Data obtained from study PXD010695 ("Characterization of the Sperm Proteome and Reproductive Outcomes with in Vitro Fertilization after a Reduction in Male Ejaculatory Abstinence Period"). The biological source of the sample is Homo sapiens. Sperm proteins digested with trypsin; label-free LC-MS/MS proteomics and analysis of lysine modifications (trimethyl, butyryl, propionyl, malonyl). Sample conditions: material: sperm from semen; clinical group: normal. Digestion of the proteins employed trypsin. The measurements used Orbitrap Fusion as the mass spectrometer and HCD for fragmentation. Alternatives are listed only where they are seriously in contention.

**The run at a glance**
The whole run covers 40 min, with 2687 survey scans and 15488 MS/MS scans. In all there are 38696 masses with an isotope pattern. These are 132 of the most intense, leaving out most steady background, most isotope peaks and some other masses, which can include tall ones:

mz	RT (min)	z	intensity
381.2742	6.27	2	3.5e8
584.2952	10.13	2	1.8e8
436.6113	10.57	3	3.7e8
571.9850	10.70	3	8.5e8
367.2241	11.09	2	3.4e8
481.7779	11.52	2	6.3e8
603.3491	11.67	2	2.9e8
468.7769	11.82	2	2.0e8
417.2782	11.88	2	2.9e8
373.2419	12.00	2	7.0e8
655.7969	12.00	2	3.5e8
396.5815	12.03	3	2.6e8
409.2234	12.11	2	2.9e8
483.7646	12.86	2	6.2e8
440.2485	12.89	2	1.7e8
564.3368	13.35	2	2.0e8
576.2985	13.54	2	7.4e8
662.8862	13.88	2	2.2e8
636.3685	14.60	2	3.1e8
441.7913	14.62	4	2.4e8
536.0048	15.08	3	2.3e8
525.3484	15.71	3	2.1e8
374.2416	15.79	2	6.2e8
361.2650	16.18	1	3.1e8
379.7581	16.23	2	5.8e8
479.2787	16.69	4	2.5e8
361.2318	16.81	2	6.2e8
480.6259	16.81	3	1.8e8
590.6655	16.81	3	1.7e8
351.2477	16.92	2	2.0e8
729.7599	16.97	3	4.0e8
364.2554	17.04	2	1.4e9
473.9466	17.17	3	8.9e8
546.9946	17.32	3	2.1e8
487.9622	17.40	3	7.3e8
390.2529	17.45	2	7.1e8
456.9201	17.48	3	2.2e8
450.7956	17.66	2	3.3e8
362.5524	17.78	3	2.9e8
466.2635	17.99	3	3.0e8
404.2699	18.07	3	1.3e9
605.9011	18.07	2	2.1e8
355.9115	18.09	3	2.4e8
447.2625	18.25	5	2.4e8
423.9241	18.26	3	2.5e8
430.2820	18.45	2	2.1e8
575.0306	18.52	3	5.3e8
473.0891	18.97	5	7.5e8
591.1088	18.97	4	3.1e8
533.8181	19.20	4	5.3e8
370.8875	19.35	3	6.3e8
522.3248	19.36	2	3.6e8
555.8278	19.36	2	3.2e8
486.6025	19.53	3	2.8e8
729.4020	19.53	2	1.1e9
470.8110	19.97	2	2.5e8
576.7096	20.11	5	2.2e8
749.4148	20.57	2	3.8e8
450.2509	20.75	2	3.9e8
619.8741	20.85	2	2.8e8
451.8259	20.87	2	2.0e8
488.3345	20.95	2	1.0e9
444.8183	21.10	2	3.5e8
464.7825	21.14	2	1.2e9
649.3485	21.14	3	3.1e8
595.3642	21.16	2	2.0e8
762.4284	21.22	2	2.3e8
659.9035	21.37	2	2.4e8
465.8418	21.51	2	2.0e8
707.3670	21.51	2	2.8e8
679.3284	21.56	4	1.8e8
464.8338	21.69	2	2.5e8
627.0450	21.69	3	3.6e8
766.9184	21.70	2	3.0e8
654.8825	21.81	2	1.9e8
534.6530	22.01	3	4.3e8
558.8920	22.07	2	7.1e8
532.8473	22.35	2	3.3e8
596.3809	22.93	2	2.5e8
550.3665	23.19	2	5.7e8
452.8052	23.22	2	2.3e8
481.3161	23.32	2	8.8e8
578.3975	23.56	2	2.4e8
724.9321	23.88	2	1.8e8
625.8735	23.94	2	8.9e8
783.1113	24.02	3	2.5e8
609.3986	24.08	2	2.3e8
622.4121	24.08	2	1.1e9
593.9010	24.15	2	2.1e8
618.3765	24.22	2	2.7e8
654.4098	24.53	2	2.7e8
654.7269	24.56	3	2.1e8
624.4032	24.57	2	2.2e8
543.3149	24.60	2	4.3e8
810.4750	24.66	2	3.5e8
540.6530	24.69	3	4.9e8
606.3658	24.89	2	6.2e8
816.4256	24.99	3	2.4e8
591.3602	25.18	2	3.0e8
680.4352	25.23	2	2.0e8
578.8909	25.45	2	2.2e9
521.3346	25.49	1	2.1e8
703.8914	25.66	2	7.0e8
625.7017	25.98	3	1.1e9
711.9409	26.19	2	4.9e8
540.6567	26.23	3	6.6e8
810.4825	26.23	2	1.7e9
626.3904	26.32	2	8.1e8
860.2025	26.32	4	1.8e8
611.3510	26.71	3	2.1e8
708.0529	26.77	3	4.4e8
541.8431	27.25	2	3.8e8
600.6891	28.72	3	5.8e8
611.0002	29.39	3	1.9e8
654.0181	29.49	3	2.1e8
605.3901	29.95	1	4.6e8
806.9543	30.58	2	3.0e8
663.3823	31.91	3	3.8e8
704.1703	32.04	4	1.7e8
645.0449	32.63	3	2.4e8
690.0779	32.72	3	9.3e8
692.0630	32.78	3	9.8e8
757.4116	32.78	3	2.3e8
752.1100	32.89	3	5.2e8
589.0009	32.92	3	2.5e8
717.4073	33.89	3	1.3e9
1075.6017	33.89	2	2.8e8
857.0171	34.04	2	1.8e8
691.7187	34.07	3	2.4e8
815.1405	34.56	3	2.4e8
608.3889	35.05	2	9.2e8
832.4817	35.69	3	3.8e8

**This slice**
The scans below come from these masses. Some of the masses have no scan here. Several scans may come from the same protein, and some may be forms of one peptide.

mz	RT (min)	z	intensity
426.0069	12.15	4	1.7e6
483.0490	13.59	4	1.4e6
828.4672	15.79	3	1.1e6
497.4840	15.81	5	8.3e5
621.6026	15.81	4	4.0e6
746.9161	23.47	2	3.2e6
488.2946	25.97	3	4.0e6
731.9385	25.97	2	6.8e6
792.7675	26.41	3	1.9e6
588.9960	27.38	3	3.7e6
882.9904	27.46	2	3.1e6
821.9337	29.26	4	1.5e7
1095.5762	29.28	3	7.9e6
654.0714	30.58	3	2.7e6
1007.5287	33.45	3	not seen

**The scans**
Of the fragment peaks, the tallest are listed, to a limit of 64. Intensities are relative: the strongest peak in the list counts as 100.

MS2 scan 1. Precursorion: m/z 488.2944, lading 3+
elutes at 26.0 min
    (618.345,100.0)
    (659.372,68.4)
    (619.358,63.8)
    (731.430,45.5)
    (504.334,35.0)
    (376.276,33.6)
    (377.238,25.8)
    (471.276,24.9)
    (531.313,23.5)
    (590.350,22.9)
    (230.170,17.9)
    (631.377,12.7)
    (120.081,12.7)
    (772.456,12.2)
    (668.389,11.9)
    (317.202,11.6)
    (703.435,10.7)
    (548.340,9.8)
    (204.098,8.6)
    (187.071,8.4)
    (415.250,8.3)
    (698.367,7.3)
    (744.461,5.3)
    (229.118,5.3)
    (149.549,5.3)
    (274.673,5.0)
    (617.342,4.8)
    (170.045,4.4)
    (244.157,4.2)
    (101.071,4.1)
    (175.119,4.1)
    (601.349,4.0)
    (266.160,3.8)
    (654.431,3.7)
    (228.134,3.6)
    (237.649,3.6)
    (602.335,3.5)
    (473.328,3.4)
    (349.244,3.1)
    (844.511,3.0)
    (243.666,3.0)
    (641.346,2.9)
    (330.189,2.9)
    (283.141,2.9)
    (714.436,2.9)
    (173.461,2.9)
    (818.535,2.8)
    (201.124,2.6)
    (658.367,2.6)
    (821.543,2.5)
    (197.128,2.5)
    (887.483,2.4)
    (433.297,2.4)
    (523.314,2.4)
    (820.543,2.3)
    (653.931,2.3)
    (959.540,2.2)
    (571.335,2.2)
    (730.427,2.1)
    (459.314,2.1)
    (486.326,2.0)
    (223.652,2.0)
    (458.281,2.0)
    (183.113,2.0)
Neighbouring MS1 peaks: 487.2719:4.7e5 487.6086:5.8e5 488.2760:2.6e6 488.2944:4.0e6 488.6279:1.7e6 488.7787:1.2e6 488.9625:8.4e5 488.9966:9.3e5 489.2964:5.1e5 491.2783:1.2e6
Labelled peaks:
* 101.071 = imm(Q)
* 120.081 = imm(F)
* 201.124 = int LD-CO
* 229.118 = int LD
* 230.170 = tag ion
* 244.157 = y2-NH3++
* 317.202 = b1
* 376.276 = y1
* 471.276 = b3
* 486.326 = y2-H2O
* 504.334 = y2
* 590.350 = a4
* 601.349 = y3-H2O
* 602.335 = y3-NH3
* 618.345 = b4
* 619.358 = y3
* 703.435 = a5
* 714.436 = y4-H2O
* 731.430 = b5
* 844.511 = b6
* 959.540 = b7
Interpretation: (tmt)-SPGFILDQK(tmt) [99%]

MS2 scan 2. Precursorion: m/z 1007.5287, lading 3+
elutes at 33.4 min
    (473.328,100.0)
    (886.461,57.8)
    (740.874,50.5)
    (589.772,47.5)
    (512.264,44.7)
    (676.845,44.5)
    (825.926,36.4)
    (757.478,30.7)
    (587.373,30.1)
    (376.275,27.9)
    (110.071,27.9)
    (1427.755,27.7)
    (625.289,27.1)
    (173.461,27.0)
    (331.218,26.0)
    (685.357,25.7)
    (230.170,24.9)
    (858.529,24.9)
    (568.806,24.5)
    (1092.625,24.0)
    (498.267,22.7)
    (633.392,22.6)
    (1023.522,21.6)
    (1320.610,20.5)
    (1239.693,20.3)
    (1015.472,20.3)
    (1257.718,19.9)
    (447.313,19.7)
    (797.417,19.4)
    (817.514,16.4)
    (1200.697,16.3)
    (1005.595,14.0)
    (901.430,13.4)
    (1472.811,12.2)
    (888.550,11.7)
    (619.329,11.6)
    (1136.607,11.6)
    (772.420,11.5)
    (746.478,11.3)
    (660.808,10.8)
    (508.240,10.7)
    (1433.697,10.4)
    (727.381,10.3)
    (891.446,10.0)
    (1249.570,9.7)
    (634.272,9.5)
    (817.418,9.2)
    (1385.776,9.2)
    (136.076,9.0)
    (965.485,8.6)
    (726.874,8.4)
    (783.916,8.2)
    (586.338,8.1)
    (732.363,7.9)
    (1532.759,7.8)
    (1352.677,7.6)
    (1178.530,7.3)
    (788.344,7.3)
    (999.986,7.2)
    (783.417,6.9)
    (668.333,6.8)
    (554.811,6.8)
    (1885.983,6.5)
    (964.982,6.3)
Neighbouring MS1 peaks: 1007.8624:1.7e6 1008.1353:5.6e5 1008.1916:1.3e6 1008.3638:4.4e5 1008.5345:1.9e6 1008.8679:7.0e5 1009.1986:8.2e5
Labelled peaks:
* 110.071 = imm(H)
* 230.170 = tag ion
* 331.218 = b1
* 376.275 = y1
* 473.328 = y2
* 512.264 = b7++
* 568.806 = b8++
* 586.338 = b4
* 587.373 = y3
* 619.329 = b9++
* 668.333 = b10-NH3++
* 676.845 = b10++
* 732.363 = b11-NH3++
* 740.874 = b11++
* 757.478 = y5
* 772.420 = b5
* 797.417 = b12++
* 817.418 = b13-NH3++
* 825.926 = b13++
* 858.529 = y6
* 886.461 = b6
* 891.446 = b14++
* 964.982 = b15++
* 965.485 = b15++ isotope
* 999.986 = b16-NH3++
* 1005.595 = y7
* 1023.522 = b7
* 1092.625 = y8
* 1136.607 = b8
* 1239.693 = y9
* 1352.677 = b10
* 1427.755 = y11
Interpretation: (tmt)-TPGTWNHITDQIGMFSFTGLNPK(tmt) [99%]

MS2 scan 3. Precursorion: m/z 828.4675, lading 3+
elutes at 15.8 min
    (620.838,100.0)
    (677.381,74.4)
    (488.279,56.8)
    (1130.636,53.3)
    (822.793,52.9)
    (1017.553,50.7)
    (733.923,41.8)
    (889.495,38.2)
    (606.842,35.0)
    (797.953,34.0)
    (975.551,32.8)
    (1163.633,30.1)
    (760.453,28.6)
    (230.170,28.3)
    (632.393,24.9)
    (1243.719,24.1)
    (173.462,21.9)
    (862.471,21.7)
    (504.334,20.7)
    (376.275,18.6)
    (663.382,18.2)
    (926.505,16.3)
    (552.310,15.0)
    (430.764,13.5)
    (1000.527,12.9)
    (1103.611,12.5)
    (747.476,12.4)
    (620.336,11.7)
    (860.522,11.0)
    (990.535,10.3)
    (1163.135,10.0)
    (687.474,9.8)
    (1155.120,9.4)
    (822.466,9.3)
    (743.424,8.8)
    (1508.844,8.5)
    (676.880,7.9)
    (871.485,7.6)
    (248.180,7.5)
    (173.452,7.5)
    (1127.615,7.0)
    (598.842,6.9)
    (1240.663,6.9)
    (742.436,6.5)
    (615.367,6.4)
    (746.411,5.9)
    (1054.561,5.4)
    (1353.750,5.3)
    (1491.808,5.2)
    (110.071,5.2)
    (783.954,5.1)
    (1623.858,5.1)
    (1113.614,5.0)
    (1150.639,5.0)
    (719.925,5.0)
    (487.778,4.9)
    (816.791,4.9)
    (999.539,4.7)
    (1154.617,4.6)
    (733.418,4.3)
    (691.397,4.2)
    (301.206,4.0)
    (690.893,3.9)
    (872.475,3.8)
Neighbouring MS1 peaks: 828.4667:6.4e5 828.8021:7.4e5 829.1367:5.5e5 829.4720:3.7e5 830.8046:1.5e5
Labelled peaks:
* 110.071 = imm(H)
* 230.170 = tag ion
* 301.206 = b1
* 376.275 = y1
* 430.764 = b4++
* 488.279 = b5++
* 504.334 = y2
* 552.310 = b6++
* 615.367 = y3-NH3
* 620.838 = b7++
* 632.393 = y3
* 677.381 = b8++
* 690.893 = y9++
* 691.397 = y9++ isotope
* 733.923 = b9++
* 742.436 = y4-H2O
* 743.424 = y4-NH3
* 746.411 = y10-NH3++
* 760.453 = y4
* 797.953 = b10++
* 822.466 = precursor-H2O+++
* 822.793 = precursor-NH3+++
* 860.522 = b4
* 862.471 = b11++
* 871.485 = y5-H2O
* 872.475 = y5-NH3
* 889.495 = y5
* 926.505 = b12++
* 975.551 = b5
* 990.535 = b13++
* 999.539 = y6-H2O
* 1000.527 = y6-NH3
* 1017.553 = y6
* 1054.561 = b14++
* 1103.611 = b6
* 1113.614 = y7-NH3
* 1130.636 = y7
* 1240.663 = b7
* 1243.719 = y8
* 1353.750 = b8
* 1491.808 = y10-NH3
* 1508.844 = y10
* 1623.858 = y11
Interpretation: (tmt)-ASK(tmt)DDQHLLQEQQQK(tmt) [99%]

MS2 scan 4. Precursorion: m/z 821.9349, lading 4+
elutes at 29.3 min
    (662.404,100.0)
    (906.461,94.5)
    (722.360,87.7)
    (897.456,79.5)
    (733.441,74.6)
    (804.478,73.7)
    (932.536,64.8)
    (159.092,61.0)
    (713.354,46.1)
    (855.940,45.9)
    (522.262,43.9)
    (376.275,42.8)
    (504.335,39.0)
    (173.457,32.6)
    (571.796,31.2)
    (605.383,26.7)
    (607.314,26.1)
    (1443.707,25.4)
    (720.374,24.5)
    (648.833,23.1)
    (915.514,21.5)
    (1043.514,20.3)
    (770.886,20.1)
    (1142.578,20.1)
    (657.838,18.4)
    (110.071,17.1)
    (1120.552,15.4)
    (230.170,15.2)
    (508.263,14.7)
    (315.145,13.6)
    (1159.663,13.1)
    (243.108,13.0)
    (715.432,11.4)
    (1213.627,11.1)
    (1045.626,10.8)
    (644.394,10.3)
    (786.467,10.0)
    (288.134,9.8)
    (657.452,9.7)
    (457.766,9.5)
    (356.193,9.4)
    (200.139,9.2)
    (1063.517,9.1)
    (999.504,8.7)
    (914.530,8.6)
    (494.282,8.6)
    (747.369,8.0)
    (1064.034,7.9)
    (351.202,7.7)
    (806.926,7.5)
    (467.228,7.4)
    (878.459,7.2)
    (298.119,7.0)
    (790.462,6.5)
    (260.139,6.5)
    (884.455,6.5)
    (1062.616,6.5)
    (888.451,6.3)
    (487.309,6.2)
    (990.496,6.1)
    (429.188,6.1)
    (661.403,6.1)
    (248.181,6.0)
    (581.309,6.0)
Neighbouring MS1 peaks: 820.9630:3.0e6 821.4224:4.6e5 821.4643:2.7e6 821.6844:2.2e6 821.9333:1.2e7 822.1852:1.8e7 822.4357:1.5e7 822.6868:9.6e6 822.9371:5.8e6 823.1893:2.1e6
Labelled peaks:
* 110.071 = imm(H)
* 159.092 = imm(W)
* 230.170 = tag ion
* 243.108 = int QN
* 260.139 = int TW-CO
* 288.134 = int TW
* 315.145 = int WQ
* 356.193 = int QNI
* 376.275 = y1
* 429.188 = int WQN
* 457.766 = y7-H2O++
* 487.309 = y2-NH3
* 494.282 = b2
* 504.335 = y2
* 522.262 = b6++
* 571.796 = b7++
* 605.383 = y3
* 607.314 = b8++
* 644.394 = y4-H2O
* 648.833 = b9-H2O++
* 657.838 = b9++
* 662.404 = y4
* 713.354 = b10-H2O++
* 715.432 = y5-H2O
* 720.374 = b4
* 722.360 = b10++
* 733.441 = y5
* 770.886 = b11++
* 786.467 = y6-H2O
* 804.478 = y6
* 855.940 = b13++
* 878.459 = a5
* 888.451 = b5-H2O
* 897.456 = b14-H2O++
* 906.461 = b5
* 914.530 = y7-H2O
* 915.514 = y7-NH3
* 932.536 = y7
* 990.496 = b15-H2O++
* 999.504 = b15++
* 1043.514 = b6
* 1045.626 = y8
* 1120.552 = b17++
* 1142.578 = b7
* 1159.663 = y9
* 1213.627 = b8
* 1443.707 = b10
Interpretation: (tmt)-TYPEWHVATEPVATWQNIQAAGTQK(tmt) [99%]

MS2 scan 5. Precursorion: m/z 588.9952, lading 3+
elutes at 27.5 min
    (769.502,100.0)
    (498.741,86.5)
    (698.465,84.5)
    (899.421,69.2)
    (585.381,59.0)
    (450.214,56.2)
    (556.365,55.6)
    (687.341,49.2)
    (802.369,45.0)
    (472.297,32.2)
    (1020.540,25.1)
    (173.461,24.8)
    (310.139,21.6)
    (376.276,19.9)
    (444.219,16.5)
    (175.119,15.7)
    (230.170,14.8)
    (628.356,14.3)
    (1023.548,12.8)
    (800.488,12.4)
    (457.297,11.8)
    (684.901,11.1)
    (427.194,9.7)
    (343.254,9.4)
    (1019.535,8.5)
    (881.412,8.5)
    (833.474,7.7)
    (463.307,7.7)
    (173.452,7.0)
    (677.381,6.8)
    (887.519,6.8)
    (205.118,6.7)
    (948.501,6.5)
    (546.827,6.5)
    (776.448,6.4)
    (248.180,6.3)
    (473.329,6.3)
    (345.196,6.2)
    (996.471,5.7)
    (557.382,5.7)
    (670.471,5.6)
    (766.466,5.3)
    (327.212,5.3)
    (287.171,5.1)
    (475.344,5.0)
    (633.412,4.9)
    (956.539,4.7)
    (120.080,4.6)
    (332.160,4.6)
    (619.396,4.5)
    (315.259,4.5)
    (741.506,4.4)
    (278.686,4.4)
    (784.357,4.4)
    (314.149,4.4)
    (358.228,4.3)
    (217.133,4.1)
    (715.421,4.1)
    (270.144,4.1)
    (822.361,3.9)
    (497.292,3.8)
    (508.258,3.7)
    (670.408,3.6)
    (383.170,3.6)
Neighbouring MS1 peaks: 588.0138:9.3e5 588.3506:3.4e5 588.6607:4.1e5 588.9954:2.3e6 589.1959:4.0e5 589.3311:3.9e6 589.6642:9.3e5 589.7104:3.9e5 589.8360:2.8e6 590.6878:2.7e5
Labelled peaks:
* 175.119 = y1
* 230.170 = tag ion
* 310.139 = int PPN(deam)
* 315.259 = a1
* 343.254 = b1
* 427.194 = y4-NH3
* 444.219 = y4
* 450.214 = y9++
* 472.297 = b2
* 498.741 = y10++
* 557.382 = a3
* 585.381 = b3
* 670.471 = a4
* 687.341 = y7
* 698.465 = b4
* 741.506 = a5
* 769.502 = b5
* 784.357 = y8-H2O
* 802.369 = y8
* 881.412 = y9-H2O
* 899.421 = y9
* 996.471 = y10
Interpretation: (tmt)-IEILAPPN(deam)GSVPGDR [99%]

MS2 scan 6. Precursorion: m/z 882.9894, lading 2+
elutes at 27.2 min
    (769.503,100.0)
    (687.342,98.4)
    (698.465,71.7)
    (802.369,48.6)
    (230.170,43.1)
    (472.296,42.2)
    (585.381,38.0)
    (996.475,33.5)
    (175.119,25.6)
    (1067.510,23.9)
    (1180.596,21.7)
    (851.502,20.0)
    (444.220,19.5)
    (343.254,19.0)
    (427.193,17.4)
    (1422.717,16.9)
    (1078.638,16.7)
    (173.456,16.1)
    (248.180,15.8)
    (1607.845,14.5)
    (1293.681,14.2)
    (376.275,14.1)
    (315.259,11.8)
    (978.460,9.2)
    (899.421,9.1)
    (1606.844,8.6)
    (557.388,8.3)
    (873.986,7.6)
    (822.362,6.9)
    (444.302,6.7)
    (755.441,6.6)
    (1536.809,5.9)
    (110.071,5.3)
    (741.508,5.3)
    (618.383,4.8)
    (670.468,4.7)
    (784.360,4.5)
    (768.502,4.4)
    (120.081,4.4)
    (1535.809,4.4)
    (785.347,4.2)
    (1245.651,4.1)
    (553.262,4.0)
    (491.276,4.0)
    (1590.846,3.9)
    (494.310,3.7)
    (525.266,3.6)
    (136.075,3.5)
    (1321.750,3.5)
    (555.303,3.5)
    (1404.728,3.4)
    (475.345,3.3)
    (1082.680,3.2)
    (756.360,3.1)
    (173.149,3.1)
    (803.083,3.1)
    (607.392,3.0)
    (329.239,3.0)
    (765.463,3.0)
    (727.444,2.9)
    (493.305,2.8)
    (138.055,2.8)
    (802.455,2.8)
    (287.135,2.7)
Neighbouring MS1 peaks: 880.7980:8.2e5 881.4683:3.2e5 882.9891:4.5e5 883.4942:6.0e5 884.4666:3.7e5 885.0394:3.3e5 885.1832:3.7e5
Same neutral mass as scan 5, at another charge and at about the same time. The peaks in common include scan 5's b4, b5, y1, y4, y7, y8, y9 and y10.
Labelled peaks:
* 175.119 = y1
* 230.170 = tag ion
* 315.259 = a1
* 343.254 = b1
* 427.193 = y4-NH3
* 444.220 = y4
* 444.302 = a2
* 472.296 = b2
* 553.262 = int PPN(deam)GSV
* 557.388 = a3
* 585.381 = b3
* 670.468 = a4
* 687.342 = y7
* 698.465 = b4
* 741.508 = a5
* 769.503 = b5
* 784.360 = y8-H2O
* 785.347 = y8-NH3
* 802.369 = y8
* 873.986 = precursor-H2O++
* 899.421 = y9
* 978.460 = y10-H2O
* 996.475 = y10
* 1067.510 = y11
* 1078.638 = b8
* 1180.596 = y12
* 1293.681 = y13
* 1321.750 = b11
* 1422.717 = y14
* 1590.846 = b14
Interpretation: (tmt)-IEILAPPN(deam)GSVPGDR [99%]

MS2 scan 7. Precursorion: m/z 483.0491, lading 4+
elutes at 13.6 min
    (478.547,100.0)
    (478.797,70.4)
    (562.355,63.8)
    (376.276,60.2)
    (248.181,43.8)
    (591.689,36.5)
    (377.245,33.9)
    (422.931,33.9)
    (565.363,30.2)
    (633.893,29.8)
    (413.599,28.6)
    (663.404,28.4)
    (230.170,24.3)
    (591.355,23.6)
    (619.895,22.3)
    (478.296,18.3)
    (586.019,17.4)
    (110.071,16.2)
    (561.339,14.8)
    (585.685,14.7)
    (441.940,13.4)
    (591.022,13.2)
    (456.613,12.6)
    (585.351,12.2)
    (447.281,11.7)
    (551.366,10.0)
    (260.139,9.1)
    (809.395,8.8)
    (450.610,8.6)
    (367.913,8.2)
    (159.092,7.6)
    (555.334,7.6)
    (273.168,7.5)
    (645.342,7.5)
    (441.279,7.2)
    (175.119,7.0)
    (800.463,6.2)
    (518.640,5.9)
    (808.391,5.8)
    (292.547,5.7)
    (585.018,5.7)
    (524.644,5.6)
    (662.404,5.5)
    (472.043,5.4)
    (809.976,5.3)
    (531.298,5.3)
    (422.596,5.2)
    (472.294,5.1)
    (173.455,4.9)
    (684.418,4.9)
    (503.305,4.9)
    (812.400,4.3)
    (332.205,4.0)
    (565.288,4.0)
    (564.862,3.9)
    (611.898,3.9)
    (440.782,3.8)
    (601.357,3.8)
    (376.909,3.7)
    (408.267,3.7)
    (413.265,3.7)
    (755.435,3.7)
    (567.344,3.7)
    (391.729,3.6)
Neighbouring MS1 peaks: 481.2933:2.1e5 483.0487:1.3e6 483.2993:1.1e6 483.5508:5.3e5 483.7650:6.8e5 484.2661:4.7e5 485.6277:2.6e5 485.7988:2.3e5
Labelled peaks: -
Interpretation: no confident match

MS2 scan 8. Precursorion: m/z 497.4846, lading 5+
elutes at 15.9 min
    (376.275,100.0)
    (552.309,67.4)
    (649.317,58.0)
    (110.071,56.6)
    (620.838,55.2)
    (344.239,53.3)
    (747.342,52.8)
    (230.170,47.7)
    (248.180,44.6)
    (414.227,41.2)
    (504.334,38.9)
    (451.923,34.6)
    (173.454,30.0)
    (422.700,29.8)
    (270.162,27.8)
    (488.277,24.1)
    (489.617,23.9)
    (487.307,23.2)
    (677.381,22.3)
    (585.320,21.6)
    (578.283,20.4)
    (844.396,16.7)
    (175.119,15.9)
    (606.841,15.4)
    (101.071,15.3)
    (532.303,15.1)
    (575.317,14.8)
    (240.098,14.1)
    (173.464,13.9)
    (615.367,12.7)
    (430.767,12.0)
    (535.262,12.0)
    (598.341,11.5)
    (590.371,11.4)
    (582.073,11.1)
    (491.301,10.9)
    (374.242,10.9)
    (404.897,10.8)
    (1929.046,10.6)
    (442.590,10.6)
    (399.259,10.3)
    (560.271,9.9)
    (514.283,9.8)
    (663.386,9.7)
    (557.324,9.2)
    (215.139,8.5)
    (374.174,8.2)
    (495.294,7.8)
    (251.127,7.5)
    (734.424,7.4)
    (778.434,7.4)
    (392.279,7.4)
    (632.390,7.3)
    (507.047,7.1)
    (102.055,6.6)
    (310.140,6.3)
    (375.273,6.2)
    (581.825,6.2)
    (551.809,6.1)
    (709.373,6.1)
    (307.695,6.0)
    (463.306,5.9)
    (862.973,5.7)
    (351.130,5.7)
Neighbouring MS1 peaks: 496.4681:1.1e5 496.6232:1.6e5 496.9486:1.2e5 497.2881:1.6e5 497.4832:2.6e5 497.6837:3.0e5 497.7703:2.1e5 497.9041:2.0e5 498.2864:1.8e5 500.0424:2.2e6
Same neutral mass as scan 3, in a different charge state and at about the same time. Recurring here: scan 3's b4++, b5++, b6++, b7++, b8++, y1, y2 and y3.
Labelled peaks:
* 101.071 = imm(Q)
* 102.055 = imm(E)
* 110.071 = imm(H)
* 230.170 = tag ion
* 376.275 = y1
* 414.227 = b7+++
* 430.767 = b4++
* 451.923 = b8+++
* 487.307 = y2-NH3
* 488.277 = b5++
* 489.617 = b9+++
* 504.334 = y2
* 532.303 = b10+++
* 552.309 = b6++
* 575.317 = b11+++
* 615.367 = y3-NH3
* 620.838 = b7++
* 632.390 = y3
* 677.381 = b8++
Interpretation: (tmt)-ASK(tmt)DDQHLLQEQQQK(tmt) [99%]

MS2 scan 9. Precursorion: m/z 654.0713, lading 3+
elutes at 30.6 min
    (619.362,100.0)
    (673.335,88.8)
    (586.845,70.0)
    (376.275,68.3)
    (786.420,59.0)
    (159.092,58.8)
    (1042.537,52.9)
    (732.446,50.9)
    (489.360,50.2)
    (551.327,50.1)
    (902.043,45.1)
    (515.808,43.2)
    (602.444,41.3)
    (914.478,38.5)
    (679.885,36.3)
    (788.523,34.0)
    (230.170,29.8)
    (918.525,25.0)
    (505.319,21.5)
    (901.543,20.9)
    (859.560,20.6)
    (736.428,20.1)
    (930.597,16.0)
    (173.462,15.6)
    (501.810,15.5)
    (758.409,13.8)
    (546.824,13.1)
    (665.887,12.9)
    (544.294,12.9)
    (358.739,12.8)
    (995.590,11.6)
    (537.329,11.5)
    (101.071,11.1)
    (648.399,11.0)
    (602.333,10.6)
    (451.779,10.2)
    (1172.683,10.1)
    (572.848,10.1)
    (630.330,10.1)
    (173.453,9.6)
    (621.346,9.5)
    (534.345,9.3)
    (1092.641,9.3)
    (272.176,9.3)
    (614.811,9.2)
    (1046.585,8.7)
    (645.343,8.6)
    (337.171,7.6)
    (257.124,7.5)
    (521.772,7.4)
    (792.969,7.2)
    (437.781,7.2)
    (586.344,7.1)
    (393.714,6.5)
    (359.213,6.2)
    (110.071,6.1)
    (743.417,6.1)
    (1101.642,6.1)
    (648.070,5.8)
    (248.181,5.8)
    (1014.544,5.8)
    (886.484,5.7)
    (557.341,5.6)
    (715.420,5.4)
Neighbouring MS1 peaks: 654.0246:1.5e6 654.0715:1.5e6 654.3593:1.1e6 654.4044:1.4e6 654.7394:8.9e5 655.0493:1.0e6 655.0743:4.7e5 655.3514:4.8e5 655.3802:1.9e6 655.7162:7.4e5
Labelled peaks:
* 101.071 = imm(Q)
* 159.092 = imm(W)
* 230.170 = tag ion
* 358.739 = b2++
* 376.275 = y1
* 451.779 = b3++
* 489.360 = y2
* 515.808 = b4++
* 551.327 = b5++
* 586.845 = b6++
* 602.444 = y3
* 648.070 = precursor-H2O+++
* 648.399 = precursor-NH3+++
* 679.885 = b7++
* 736.428 = b8++
* 788.523 = y4
* 792.969 = b9++
* 859.560 = y5
* 930.597 = y6
* 1101.642 = b5
* 1172.683 = b6
Interpretation: (tmt)-K(tmt)EWQAAWLLK(tmt) [99%]
Further peaks fit a co-eluting peptide: (tmt)-EANELQQWINEK(tmt) (3+), giving y2 505.319, b3 544.294, y3 619.362, b4 673.335, y4 732.446, b5 786.420, b6 914.478, y5 918.525, b7 1042.537, y6 1046.585

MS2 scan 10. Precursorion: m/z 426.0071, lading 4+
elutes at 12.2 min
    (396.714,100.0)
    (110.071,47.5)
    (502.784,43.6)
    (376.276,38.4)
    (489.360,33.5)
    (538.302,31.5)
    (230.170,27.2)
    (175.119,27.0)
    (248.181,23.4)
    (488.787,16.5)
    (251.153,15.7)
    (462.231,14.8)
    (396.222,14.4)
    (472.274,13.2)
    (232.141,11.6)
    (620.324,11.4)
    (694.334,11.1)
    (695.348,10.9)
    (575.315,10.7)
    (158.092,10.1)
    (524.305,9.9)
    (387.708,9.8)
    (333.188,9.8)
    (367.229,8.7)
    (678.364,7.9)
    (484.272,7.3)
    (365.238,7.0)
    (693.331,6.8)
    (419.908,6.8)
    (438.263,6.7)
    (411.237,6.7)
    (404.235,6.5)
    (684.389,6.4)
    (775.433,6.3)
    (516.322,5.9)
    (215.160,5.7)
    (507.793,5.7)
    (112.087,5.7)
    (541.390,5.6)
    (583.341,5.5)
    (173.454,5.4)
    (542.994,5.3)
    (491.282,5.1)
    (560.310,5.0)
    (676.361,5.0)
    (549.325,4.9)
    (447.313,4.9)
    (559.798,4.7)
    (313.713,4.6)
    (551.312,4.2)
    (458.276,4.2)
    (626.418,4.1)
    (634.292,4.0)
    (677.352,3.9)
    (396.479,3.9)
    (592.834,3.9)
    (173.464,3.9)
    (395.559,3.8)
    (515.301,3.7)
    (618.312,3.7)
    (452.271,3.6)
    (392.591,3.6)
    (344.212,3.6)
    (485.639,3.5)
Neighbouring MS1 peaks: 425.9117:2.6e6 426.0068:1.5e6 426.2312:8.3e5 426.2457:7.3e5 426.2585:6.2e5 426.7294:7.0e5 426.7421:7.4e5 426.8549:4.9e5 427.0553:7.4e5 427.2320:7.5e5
Labelled peaks:
* 110.071 = imm(H)
* 230.170 = tag ion
* 313.713 = y3++
* 376.276 = y1
* 438.263 = b4++
* 489.360 = y2
* 502.784 = b5++
* 538.302 = b6++
* 626.418 = y3
Interpretation: (tmt)-K(tmt)AC(cam)GEAHLK(tmt) [95%]

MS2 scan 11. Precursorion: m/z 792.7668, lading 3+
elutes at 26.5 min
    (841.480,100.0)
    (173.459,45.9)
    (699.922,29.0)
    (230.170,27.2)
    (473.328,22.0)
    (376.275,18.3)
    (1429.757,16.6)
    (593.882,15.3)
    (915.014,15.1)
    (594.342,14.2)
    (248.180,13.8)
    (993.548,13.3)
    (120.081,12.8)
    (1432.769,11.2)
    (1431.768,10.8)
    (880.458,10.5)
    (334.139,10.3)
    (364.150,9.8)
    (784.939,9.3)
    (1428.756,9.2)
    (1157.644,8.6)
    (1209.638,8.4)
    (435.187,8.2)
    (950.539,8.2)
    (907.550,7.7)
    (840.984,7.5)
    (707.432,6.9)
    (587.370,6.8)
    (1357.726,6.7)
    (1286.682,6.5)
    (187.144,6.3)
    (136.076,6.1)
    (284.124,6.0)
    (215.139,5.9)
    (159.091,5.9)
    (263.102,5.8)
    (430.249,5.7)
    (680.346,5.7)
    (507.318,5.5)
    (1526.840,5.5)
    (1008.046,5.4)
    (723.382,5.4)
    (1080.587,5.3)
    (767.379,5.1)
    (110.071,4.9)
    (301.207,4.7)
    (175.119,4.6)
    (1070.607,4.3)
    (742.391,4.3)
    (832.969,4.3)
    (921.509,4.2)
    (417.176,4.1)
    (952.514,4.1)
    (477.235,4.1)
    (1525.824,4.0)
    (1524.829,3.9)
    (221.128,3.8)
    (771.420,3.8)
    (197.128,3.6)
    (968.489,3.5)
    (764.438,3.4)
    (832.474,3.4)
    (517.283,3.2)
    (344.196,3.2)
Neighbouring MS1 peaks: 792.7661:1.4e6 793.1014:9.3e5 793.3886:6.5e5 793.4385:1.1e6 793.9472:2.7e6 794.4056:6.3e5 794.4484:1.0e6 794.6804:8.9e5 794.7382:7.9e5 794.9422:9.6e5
Labelled peaks:
* 120.081 = imm(F)
* 187.144 = a2
* 197.128 = b2-H2O
* 215.139 = b2
* 230.170 = tag ion
* 263.102 = int FD
* 284.124 = int PGE
* 334.139 = int FDA
* 344.196 = b3-H2O
* 364.150 = int TFD
* 376.275 = y1
* 435.187 = int TFDA
* 473.328 = y2
* 477.235 = b4
* 587.370 = y3
* 593.882 = y6++
* 699.922 = y8++
* 764.438 = y9++
* 832.474 = y11-H2O++
* 832.969 = y11-NH3++
* 841.480 = y11++
* 915.014 = y12++
* 950.539 = y13++
* 1008.046 = y14++
Interpretation: ITFDAFPGEPDK(tmt)ELNPK(tmt) [99%]

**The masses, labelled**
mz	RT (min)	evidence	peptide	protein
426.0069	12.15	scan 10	(tmt)-K(tmt)AC(cam)GEAHLK(tmt)	DERA
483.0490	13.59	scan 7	not assigned	-
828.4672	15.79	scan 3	(tmt)-ASK(tmt)DDQHLLQEQQQK(tmt)	ODAD1
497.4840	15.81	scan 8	(tmt)-ASK(tmt)DDQHLLQEQQQK(tmt)	ODAD1
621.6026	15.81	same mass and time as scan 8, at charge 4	(tmt)-ASK(tmt)DDQHLLQEQQQK(tmt)	ODAD1
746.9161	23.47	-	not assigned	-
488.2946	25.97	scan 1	(tmt)-SPGFILDQK(tmt)	ODAD1
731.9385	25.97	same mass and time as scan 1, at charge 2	(tmt)-SPGFILDQK(tmt)	ODAD1
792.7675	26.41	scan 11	ITFDAFPGEPDK(tmt)ELNPK(tmt)	AIMP1
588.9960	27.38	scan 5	(tmt)-IEILAPPN(deam)GSVPGDR	AIMP1
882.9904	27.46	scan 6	(tmt)-IEILAPPN(deam)GSVPGDR	AIMP1
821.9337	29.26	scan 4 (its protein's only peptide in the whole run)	(tmt)-TYPEWHVATEPVATWQNIQAAGTQK(tmt)	DGUOK (rests on one peptide)
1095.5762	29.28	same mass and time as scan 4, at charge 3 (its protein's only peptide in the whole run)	(tmt)-TYPEWHVATEPVATWQNIQAAGTQK(tmt)	DGUOK (rests on one peptide)
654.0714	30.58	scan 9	(tmt)-K(tmt)EWQAAWLLK(tmt)	DERA
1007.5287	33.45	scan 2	(tmt)-TPGTWNHITDQIGMFSFTGLNPK(tmt)	GOT1

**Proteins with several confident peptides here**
- Scans 1, 3 and 8: 2 peptides of Outer dynein arm-docking complex subunit 1 (ODAD1, Q96M63). These scans cover residues 100-108 and 330-344 of its 670 residues.
- Scans 5, 6 and 11: 2 peptides of Aminoacyl tRNA synthase complex-interacting multifunctional protein 1 (AIMP1, Q12904). These scans cover residues 236-267 of its 312 residues.
- Scans 9 and 10: 2 peptides of Deoxyribose-phosphate aldolase (DERA, Q9Y315). These scans cover residues 40-49 and 180-188 of its 318 residues.